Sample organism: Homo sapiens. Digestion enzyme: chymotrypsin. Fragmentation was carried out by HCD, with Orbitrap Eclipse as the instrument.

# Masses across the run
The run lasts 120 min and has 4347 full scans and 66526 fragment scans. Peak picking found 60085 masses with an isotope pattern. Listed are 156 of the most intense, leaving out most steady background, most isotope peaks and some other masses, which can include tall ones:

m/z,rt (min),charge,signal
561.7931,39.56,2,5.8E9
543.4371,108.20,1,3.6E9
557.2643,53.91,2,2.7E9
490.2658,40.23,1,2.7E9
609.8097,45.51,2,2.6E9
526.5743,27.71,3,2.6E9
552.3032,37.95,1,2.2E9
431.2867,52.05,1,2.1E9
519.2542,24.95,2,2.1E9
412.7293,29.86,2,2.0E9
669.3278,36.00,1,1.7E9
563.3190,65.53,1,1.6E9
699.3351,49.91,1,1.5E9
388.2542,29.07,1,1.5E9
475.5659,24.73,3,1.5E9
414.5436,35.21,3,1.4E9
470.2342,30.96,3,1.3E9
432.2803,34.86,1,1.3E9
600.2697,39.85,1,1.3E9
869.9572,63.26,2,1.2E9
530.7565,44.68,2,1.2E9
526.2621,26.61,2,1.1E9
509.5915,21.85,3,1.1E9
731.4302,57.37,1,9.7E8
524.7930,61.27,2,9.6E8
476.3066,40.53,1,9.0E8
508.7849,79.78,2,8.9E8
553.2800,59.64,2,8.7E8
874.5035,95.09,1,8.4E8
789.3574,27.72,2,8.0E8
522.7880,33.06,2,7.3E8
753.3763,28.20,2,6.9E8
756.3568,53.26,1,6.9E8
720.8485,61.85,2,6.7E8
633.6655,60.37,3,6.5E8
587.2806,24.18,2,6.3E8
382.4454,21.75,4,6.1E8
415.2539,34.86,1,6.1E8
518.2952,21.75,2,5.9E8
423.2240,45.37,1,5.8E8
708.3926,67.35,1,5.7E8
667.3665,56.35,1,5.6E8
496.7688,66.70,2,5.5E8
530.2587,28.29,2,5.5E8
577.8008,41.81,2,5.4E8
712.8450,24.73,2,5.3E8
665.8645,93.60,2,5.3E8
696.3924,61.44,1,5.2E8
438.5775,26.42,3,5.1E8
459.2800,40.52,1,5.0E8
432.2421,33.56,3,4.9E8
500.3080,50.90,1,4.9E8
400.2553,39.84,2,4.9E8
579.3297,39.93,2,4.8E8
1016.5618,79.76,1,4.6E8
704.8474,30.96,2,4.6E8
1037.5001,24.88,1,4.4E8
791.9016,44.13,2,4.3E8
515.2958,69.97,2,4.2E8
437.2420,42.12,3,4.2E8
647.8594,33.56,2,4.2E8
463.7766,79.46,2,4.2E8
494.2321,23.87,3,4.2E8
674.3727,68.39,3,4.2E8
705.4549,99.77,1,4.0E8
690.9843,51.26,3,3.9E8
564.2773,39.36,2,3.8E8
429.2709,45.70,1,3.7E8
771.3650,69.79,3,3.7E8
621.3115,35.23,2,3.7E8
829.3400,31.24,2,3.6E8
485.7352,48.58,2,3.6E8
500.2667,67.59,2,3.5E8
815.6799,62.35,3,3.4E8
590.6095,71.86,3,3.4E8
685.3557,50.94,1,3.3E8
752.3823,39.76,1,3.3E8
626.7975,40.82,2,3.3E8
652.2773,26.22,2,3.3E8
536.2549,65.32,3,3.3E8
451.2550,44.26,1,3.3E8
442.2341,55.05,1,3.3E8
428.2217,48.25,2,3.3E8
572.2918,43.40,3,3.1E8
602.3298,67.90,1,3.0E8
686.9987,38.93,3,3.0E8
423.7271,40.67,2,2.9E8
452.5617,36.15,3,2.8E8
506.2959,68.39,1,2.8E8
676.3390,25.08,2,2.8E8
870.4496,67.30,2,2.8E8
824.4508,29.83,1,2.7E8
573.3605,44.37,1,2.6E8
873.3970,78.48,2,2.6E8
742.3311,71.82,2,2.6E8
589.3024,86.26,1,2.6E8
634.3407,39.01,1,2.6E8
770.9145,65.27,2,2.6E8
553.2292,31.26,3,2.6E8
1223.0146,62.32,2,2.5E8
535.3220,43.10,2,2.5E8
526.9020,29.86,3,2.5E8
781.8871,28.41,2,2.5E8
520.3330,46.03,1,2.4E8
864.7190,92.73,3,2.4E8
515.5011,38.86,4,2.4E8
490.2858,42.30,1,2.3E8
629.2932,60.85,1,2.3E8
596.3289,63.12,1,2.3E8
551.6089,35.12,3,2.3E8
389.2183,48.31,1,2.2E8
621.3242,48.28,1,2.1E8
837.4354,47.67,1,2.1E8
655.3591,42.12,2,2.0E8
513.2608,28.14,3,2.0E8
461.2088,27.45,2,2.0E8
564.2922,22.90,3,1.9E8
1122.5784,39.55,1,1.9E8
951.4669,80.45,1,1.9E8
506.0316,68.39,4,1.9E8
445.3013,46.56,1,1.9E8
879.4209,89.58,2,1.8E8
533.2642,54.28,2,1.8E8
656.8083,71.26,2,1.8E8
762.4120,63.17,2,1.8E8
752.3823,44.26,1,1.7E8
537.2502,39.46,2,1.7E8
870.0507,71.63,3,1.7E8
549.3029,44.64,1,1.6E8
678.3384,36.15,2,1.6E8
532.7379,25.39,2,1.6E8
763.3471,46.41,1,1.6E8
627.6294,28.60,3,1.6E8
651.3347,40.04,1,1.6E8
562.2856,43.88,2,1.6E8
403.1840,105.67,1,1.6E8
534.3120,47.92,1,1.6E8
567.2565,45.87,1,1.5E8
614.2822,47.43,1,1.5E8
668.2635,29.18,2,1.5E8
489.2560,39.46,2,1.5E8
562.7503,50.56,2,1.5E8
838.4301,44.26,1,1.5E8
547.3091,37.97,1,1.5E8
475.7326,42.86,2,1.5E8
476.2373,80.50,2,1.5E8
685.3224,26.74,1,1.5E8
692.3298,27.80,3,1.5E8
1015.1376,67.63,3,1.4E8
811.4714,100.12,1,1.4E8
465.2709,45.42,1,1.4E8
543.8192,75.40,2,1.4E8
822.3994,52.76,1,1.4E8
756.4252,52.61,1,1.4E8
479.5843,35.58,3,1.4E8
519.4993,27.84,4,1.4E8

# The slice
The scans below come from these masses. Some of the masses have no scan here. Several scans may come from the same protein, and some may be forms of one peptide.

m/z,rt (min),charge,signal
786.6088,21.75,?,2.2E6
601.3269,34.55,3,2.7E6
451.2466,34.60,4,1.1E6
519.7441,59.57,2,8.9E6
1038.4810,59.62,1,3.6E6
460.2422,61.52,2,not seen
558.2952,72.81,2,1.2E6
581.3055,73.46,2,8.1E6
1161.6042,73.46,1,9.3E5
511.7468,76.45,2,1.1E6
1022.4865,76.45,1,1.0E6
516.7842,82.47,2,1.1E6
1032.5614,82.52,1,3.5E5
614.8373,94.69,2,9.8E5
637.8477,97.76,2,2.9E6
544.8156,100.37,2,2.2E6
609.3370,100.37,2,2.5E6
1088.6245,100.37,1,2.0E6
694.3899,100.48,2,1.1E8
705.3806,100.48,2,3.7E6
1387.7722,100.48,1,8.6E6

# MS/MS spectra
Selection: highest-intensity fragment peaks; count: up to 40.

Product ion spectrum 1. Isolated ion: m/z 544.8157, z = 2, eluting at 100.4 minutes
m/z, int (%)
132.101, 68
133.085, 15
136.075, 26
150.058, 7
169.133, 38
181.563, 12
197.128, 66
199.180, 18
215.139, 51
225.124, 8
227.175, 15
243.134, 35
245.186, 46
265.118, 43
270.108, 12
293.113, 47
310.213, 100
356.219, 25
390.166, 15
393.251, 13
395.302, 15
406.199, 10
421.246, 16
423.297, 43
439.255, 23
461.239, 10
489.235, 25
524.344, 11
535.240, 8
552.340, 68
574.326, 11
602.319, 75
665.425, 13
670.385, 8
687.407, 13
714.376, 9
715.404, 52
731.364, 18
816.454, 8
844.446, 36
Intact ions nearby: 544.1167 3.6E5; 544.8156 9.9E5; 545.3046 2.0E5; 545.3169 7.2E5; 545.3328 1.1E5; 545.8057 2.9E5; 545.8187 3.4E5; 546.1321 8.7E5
Ion assignments: {"y1": 132.10, "imm Y": 136.08, "PV-CO internal": 169.13, "PV internal": 197.13, "IE-CO internal": 215.14, "IE-H2O internal": 225.12, "y2-H2O": 227.18, "IE internal": 243.13, "y2": 245.19, "a2": 265.12, "b2": 293.11, "PVL internal": 310.21, "y3-H2O": 356.22, "b3": 390.17, "PVLI internal": 423.30, "EPVL internal": 439.26, "a4": 461.24, "b4": 489.24, "PVLIE internal": 552.34, "a5": 574.33, "b5": 602.32, "PVLIEI internal": 665.43, "a6": 687.41, "b6": 715.40, "a7": 816.45, "b7": 844.45}
Candidate: YEPVLIEIL
How sure: confident, 99%

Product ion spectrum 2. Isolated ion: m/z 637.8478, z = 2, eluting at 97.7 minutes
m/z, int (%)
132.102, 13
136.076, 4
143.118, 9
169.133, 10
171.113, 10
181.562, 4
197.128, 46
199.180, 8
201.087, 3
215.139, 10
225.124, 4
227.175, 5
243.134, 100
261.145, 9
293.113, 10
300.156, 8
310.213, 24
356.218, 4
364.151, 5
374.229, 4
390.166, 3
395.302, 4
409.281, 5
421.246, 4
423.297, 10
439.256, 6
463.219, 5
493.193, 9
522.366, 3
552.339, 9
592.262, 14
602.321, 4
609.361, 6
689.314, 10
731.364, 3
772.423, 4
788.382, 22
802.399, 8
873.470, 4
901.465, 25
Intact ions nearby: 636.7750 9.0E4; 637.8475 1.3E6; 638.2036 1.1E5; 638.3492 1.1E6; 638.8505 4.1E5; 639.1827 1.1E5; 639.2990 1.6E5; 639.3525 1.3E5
Ion assignments: {"y1": 132.10, "imm Y": 136.08, "a2": 143.12, "PV-CO internal": 169.13, "b2": 171.11, "PV internal": 197.13, "LI-CO internal": 199.18, "AE internal": 201.09, "LI internal": 227.18, "y2-H2O": 243.13, "y2": 261.15, "EY internal": 293.11, "b3": 300.16, "PVL internal": 310.21, "y3-H2O": 356.22, "AEY internal": 364.15, "y3": 374.23, "YEP internal": 390.17, "PVLI internal": 423.30, "EPVL internal": 439.26, "b4": 463.22, "AEYE internal": 493.19, "PVLIE internal": 552.34, "b5": 592.26, "b6": 689.31, "b7": 788.38, "a8": 873.47, "b8": 901.47}
Candidate: VAEYEPVLIEI
How sure: confident, 99%

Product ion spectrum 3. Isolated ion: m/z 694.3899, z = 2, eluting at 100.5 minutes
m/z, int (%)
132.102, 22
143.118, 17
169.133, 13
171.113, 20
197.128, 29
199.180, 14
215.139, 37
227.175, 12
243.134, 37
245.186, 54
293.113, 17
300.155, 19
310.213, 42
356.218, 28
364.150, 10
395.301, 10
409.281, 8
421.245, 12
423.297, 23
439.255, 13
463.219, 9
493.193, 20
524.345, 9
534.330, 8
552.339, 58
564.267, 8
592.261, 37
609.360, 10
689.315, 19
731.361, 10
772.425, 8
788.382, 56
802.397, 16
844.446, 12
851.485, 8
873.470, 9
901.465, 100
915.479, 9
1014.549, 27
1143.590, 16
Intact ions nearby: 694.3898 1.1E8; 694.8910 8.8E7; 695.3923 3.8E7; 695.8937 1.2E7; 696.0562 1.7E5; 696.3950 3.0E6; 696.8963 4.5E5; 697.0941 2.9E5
Relative to scan 2, the neutral mass is about 113.08 Da heavier. Recurring here: scan 2's b2, b3, b4, b5, b6, b7, b8 and y1.
Ion assignments: {"y1": 132.10, "a2": 143.12, "PV-CO internal": 169.13, "b2": 171.11, "PV internal": 197.13, "IE-CO internal": 215.14, "y2-H2O": 227.18, "IE internal": 243.13, "y2": 245.19, "EY internal": 293.11, "b3": 300.16, "PVL internal": 310.21, "y3-H2O": 356.22, "AEY internal": 364.15, "PVLI internal": 423.30, "EPVL internal": 439.26, "b4": 463.22, "AEYE internal": 493.19, "PVLIE internal": 552.34, "a5": 564.27, "b5": 592.26, "b6": 689.32, "b7": 788.38, "a8": 873.47, "b8": 901.47, "b9": 1014.55, "b10": 1143.59}
Candidate: VAEYEPVLIEIL
How sure: confident, 99%

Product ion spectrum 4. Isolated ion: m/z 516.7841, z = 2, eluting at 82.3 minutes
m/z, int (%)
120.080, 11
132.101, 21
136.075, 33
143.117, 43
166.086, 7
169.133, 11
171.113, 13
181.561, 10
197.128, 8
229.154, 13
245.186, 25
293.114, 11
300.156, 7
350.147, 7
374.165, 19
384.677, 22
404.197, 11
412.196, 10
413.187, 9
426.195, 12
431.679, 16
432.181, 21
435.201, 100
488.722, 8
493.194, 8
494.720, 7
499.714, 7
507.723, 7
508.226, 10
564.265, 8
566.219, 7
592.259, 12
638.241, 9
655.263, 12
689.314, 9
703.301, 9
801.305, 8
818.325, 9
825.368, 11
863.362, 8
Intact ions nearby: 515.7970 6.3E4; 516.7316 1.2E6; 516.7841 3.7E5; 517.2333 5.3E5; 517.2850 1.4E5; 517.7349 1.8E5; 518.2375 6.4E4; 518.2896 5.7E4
Compared with scan 2, this peptide measures about 242.13 Da lighter. Shared peaks include that scan's b2, b3, b5, b6 and y1.
Ion assignments: {"y1": 132.10, "imm Y": 136.08, "a2": 143.12, "b2": 171.11, "y2": 245.19, "b3": 300.16, "AEYE internal": 493.19, "a5": 564.27, "b5": 592.26, "b6": 689.31}
Candidate: VAEYEPVLI
How sure: confident, 99%

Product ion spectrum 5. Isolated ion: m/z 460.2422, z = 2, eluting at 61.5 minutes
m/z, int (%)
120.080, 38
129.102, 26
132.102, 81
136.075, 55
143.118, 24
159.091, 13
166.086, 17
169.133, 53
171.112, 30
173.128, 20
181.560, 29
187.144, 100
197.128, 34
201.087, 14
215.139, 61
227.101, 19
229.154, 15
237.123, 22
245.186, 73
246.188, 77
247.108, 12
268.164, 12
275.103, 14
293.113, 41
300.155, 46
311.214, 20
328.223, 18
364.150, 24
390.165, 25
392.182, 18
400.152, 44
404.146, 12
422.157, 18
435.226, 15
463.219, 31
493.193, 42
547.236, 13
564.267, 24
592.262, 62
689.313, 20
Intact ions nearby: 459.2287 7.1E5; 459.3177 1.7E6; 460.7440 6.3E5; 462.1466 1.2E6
Relative to scan 4, the neutral mass is about 113.08 Da lighter. Shared peaks include that scan's b2, b3, b5, b6 and y1.
Ion assignments: {"y1": 132.10, "imm Y": 136.08, "a2": 143.12, "b2": 171.11, "b3": 300.16, "y3": 328.22, "AEY internal": 364.15, "YEP internal": 390.17, "EYE-H2O internal": 404.15, "EYE internal": 422.16, "a4": 435.23, "b4": 463.22, "AEYE internal": 493.19, "a5": 564.27, "b5": 592.26, "b6": 689.31}
Candidate: VAEYEPVL
How sure: confident, 99%

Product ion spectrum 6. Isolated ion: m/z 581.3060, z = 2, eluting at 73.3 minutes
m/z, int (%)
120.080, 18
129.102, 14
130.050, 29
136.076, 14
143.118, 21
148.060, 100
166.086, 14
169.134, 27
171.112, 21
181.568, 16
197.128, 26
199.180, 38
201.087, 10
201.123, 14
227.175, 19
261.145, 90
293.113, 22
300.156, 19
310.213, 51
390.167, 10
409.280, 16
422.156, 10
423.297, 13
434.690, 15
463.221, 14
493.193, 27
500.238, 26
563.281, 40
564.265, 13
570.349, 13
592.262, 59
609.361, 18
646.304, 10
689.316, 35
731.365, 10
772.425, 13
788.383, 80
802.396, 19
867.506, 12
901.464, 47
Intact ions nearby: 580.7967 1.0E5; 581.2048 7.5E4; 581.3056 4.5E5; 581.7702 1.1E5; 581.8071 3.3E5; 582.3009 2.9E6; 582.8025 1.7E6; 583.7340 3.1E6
Relative to scan 2, the neutral mass is about 113.08 Da lighter. Recurring here: that scan's b2, b3, b4, b5, b6, b7 and b8. Moved by the same mass: that scan's y2 to 148.06 (y1 here), y3 to 261.15 (y2 here).
Ion assignments: {"y1-H2O": 130.05, "imm Y": 136.08, "a2": 143.12, "y1": 148.06, "PV-CO internal": 169.13, "b2": 171.11, "PV internal": 197.13, "LI-CO internal": 199.18, "AE internal": 201.09, "LI internal": 227.18, "y2": 261.15, "EY internal": 293.11, "b3": 300.16, "PVL internal": 310.21, "YEP internal": 390.17, "EYE internal": 422.16, "PVLI internal": 423.30, "b4": 463.22, "AEYE internal": 493.19, "a5": 564.27, "y5": 570.35, "b5": 592.26, "b6": 689.32, "b7": 788.38, "b8": 901.46}
Candidate: VAEYEPVLIE
How sure: confident, 99%

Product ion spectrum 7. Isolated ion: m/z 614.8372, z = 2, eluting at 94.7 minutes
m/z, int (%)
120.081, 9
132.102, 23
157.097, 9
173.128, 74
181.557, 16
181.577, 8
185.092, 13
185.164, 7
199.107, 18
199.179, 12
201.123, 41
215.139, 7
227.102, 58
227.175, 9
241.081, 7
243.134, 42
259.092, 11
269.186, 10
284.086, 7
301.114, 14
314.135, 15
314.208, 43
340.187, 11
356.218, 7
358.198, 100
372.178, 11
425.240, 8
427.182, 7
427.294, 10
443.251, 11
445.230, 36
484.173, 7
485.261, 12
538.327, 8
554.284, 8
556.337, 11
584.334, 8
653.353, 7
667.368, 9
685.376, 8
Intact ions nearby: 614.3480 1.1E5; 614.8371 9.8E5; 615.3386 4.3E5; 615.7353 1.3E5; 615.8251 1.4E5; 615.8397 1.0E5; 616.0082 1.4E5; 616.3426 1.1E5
Ion assignments: {"y1": 132.10, "SP-CO internal": 157.10, "a2": 173.13, "SP internal": 185.09, "PE-CO internal": 199.11, "IL-CO internal": 199.18, "b2": 201.12, "PE internal": 227.10, "IL internal": 227.18, "EE-H2O internal": 241.08, "y2-H2O": 243.13, "EE internal": 259.09, "SPE internal": 314.14, "b3": 314.21, "y3-H2O": 340.19, "LLE internal": 356.22, "y3": 358.20, "LEE internal": 372.18, "b4": 427.29, "y4": 445.23, "LLEE internal": 485.26, "b5-H2O": 538.33, "b5": 556.34, "b6-H2O": 667.37, "b6": 685.38}
Candidate: SILLEEVSPEL
How sure: confident, 99%

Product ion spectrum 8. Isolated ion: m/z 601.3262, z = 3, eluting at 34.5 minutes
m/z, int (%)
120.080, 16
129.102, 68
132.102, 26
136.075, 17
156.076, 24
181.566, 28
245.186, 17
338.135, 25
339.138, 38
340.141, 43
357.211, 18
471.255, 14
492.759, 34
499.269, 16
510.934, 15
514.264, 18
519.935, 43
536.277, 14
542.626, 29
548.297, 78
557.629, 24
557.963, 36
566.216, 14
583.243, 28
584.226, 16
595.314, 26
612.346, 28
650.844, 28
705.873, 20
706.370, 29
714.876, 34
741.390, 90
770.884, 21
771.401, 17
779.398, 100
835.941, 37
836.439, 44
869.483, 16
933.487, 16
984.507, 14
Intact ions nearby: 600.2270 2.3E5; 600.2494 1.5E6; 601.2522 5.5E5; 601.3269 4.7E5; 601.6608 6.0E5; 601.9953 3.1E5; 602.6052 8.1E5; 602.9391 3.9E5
Ion assignments: {"y1": 132.10, "y2": 245.19, "y6-H2O²⁺": 357.21, "b8²⁺": 492.76, "b9²⁺": 536.28, "b5": 612.35, "b11²⁺": 650.84, "b12-H2O²⁺": 705.87, "b12-NH3²⁺": 706.37, "b12²⁺": 714.88, "b6": 741.39, "b13-NH3²⁺": 770.88, "b13²⁺": 779.40, "b14²⁺": 835.94, "y14-NH3²⁺": 836.44, "b7": 869.48, "y8": 933.49, "b8": 984.51}
Candidate: LDRNLEKN(+0.98)STKQEIL
How sure: confident, 99%

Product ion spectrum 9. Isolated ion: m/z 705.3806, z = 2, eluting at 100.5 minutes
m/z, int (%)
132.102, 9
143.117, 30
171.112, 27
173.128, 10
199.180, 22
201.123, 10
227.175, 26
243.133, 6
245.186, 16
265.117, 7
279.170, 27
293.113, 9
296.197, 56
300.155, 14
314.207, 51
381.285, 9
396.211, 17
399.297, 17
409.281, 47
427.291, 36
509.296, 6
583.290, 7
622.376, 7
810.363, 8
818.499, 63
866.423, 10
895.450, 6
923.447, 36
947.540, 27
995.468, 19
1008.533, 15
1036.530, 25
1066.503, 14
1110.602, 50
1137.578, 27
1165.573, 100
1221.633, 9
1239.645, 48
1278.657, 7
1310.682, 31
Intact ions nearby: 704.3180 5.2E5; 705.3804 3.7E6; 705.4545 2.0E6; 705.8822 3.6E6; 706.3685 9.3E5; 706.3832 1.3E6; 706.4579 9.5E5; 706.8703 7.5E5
Relative to scan 3, the neutral mass is about 21.98 Da heavier. Shared peaks include scan 3's b2, b3, y1 and y2. Moved by the same mass: that scan's b10 to 1165.57.
Ion assignments: {"y1": 132.10, "a2": 143.12, "b2": 171.11, "y2-H2O": 227.18, "y2": 245.19, "IE(+21.98) internal": 265.12, "EY internal": 293.11, "b3": 300.16, "y3": 396.21, "y4": 509.30, "y5": 622.38, "y7": 818.50, "y8": 947.54, "y9": 1110.60, "a10": 1137.58, "b10": 1165.57, "y10-H2O": 1221.63, "y10": 1239.65, "b11": 1278.66, "y11": 1310.68}
Candidate: VAEYEPVLIEIL with a sodium ion in place of a proton (+21.982 Da) (unlocalised)
How sure: probable, 90%

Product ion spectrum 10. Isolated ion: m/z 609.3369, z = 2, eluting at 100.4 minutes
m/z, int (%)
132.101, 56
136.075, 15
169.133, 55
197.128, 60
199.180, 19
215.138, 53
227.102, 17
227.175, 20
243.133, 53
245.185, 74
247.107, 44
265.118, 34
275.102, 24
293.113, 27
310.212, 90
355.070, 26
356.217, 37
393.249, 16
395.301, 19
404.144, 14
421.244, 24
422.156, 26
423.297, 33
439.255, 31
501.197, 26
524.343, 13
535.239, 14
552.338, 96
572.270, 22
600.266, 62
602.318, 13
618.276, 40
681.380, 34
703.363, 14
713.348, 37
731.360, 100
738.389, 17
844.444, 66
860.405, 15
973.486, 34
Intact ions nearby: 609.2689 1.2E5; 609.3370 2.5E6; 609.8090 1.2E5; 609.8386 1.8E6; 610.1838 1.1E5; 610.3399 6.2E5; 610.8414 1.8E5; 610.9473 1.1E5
Relative to scan 1, the neutral mass is about 129.04 Da heavier. The two peak together, so the shorter may have broken off the longer in the ion source. The peaks in common include scan 1's y1 and y2. Moved by the same mass: scan 1's b2 to 422.16 (b3 here), b4 to 618.28 (b5 here), b5 to 731.36 (b6 here), b6 to 844.44 (b7 here), b7 to 973.49 (b8 here).
Ion assignments: {"y1": 132.10, "imm Y": 136.08, "PV-CO internal": 169.13, "PV internal": 197.13, "IE-CO internal": 215.14, "EP internal": 227.10, "y2-H2O": 227.18, "IE internal": 243.13, "y2": 245.19, "a2": 265.12, "b2-H2O": 275.10, "b2": 293.11, "PVL internal": 310.21, "y3-H2O": 356.22, "b3-H2O": 404.14, "b3": 422.16, "PVLI internal": 423.30, "EPVL internal": 439.26, "b4-H2O": 501.20, "PVLIE internal": 552.34, "b5-H2O": 600.27, "b5": 618.28, "a6": 703.36, "b6-H2O": 713.35, "b6": 731.36, "b7": 844.44, "b8": 973.49}
Candidate: EYEPVLIEIL
How sure: confident, 99%

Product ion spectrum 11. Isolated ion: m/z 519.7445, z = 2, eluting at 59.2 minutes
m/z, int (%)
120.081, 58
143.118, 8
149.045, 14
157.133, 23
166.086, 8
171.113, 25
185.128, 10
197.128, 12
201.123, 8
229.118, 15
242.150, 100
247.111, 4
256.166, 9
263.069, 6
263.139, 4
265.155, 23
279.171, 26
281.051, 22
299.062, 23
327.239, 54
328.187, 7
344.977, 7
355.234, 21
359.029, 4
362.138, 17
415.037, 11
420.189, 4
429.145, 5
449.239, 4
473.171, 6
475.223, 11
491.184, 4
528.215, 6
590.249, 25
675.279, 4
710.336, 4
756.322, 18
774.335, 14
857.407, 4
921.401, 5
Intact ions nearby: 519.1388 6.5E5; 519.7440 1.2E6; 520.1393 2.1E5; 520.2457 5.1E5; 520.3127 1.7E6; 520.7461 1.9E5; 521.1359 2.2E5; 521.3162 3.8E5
Ion assignments: {"imm F": 120.08, "a2": 201.12, "b2": 229.12, "y2": 265.16, "b3": 328.19, "VM(+15.99)D internal": 362.14, "y4": 449.24, "b4": 475.22, "EVM(+15.99)D internal": 491.18, "b5": 590.25, "b7-CH4SO": 710.34, "b7-H2O": 756.32, "b7": 774.34, "b8-CH4SO": 857.41, "b8": 921.40}
Candidate: VEVM(+15.99)DPSFV
How sure: confident, 99%

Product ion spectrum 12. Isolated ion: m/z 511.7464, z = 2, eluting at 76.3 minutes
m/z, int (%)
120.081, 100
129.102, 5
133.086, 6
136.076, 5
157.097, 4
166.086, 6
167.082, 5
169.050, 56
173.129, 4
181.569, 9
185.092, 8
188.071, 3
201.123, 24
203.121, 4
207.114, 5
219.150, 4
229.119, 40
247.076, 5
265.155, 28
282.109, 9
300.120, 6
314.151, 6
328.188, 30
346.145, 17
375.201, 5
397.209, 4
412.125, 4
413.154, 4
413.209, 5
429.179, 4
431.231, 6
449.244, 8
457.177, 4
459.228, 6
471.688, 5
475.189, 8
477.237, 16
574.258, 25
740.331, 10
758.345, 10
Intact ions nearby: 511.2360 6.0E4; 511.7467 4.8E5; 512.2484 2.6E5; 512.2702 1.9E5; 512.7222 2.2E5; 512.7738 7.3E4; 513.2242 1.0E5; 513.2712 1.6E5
Compared with scan 11, the neutral mass is about 16.00 Da lighter. The peaks in common include scan 11's b2, b3, y2 and y4. Moved by the same mass: scan 11's b4 to 459.23, b5 to 574.26, b7 to 758.35.
Ion assignments: {"imm F": 120.08, "PS-CO internal": 157.10, "PS-H2O internal": 167.08, "PS internal": 185.09, "a2": 201.12, "b2": 229.12, "MD internal": 247.08, "y2": 265.16, "DPS-H2O internal": 282.11, "DPS internal": 300.12, "b3": 328.19, "VMD internal": 346.15, "y4-H2O": 431.23, "y4": 449.24, "b4": 459.23, "EVMD internal": 475.19, "b5": 574.26, "b7-H2O": 740.33, "b7": 758.35}
Candidate: VEVMDPSFV
How sure: confident, 99%

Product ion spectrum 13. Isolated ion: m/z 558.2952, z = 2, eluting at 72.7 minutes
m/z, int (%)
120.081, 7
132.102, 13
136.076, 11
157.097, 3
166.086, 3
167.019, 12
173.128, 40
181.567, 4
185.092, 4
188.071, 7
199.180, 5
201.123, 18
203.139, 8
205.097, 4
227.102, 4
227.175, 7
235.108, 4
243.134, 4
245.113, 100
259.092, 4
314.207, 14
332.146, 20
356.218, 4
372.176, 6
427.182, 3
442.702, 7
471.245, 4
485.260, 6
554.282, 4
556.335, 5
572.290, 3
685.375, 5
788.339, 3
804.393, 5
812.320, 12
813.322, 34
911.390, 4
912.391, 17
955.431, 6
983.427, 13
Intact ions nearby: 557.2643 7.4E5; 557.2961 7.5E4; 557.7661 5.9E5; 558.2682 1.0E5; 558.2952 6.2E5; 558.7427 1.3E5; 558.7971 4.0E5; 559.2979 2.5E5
Compared with scan 7, the neutral mass is about 113.08 Da lighter. Shared peaks include scan 7's b2, b3, b5 and b6. Moved by the same mass: that scan's y3 to 245.11 (y2 here), y4 to 332.15 (y3 here).
Ion assignments: {"SP-CO internal": 157.10, "a2": 173.13, "SP internal": 185.09, "IL-CO internal": 199.18, "b2": 201.12, "y2-H2O": 227.10, "IL internal": 227.18, "LE internal": 243.13, "y2": 245.11, "EE internal": 259.09, "b3": 314.21, "y3": 332.15, "LLE internal": 356.22, "LEE internal": 372.18, "LEEV internal": 471.25, "LLEE internal": 485.26, "b5": 556.34, "b6": 685.38}
Candidate: SILLEEVSPE
How sure: confident, 99%

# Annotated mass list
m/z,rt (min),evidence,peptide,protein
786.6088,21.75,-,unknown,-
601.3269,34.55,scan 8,LDRNLEKN(+0.98)STKQEIL,PSAP
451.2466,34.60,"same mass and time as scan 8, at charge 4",LDRNLEKN(+0.98)STKQEIL,PSAP
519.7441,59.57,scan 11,VEVM(+15.99)DPSFV,PSAP
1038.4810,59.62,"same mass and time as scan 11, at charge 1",VEVM(+15.99)DPSFV,PSAP
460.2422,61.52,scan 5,VAEYEPVL,PSAP
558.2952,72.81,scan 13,SILLEEVSPE,PSAP
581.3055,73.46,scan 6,VAEYEPVLIE,PSAP
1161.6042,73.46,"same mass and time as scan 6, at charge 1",VAEYEPVLIE,PSAP
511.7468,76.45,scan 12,VEVMDPSFV,PSAP
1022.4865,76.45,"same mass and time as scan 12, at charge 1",VEVMDPSFV,PSAP
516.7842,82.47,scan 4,VAEYEPVLI,PSAP
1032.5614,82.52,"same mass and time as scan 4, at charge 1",VAEYEPVLI,PSAP
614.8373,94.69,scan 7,SILLEEVSPEL,PSAP
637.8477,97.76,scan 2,VAEYEPVLIEI,PSAP
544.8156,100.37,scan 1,YEPVLIEIL,PSAP
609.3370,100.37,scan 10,EYEPVLIEIL,PSAP
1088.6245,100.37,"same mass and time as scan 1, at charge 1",YEPVLIEIL,PSAP
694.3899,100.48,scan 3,VAEYEPVLIEIL,PSAP
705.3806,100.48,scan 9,VAEYEPVLIEIL with a sodium ion in place of a proton (+21.982 Da) (unlocalised),PSAP
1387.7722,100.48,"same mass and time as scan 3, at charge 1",VAEYEPVLIEIL,PSAP

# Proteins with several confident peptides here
- Scans 1, 2, 3, 4, 5, 6, 7, 8, 9, 10, 11, 12 and 13: 11 peptides of Prosaposin (PSAP, P07602). These scans cover residues 370-380, 419-433 and 455-475 of its 524 residues.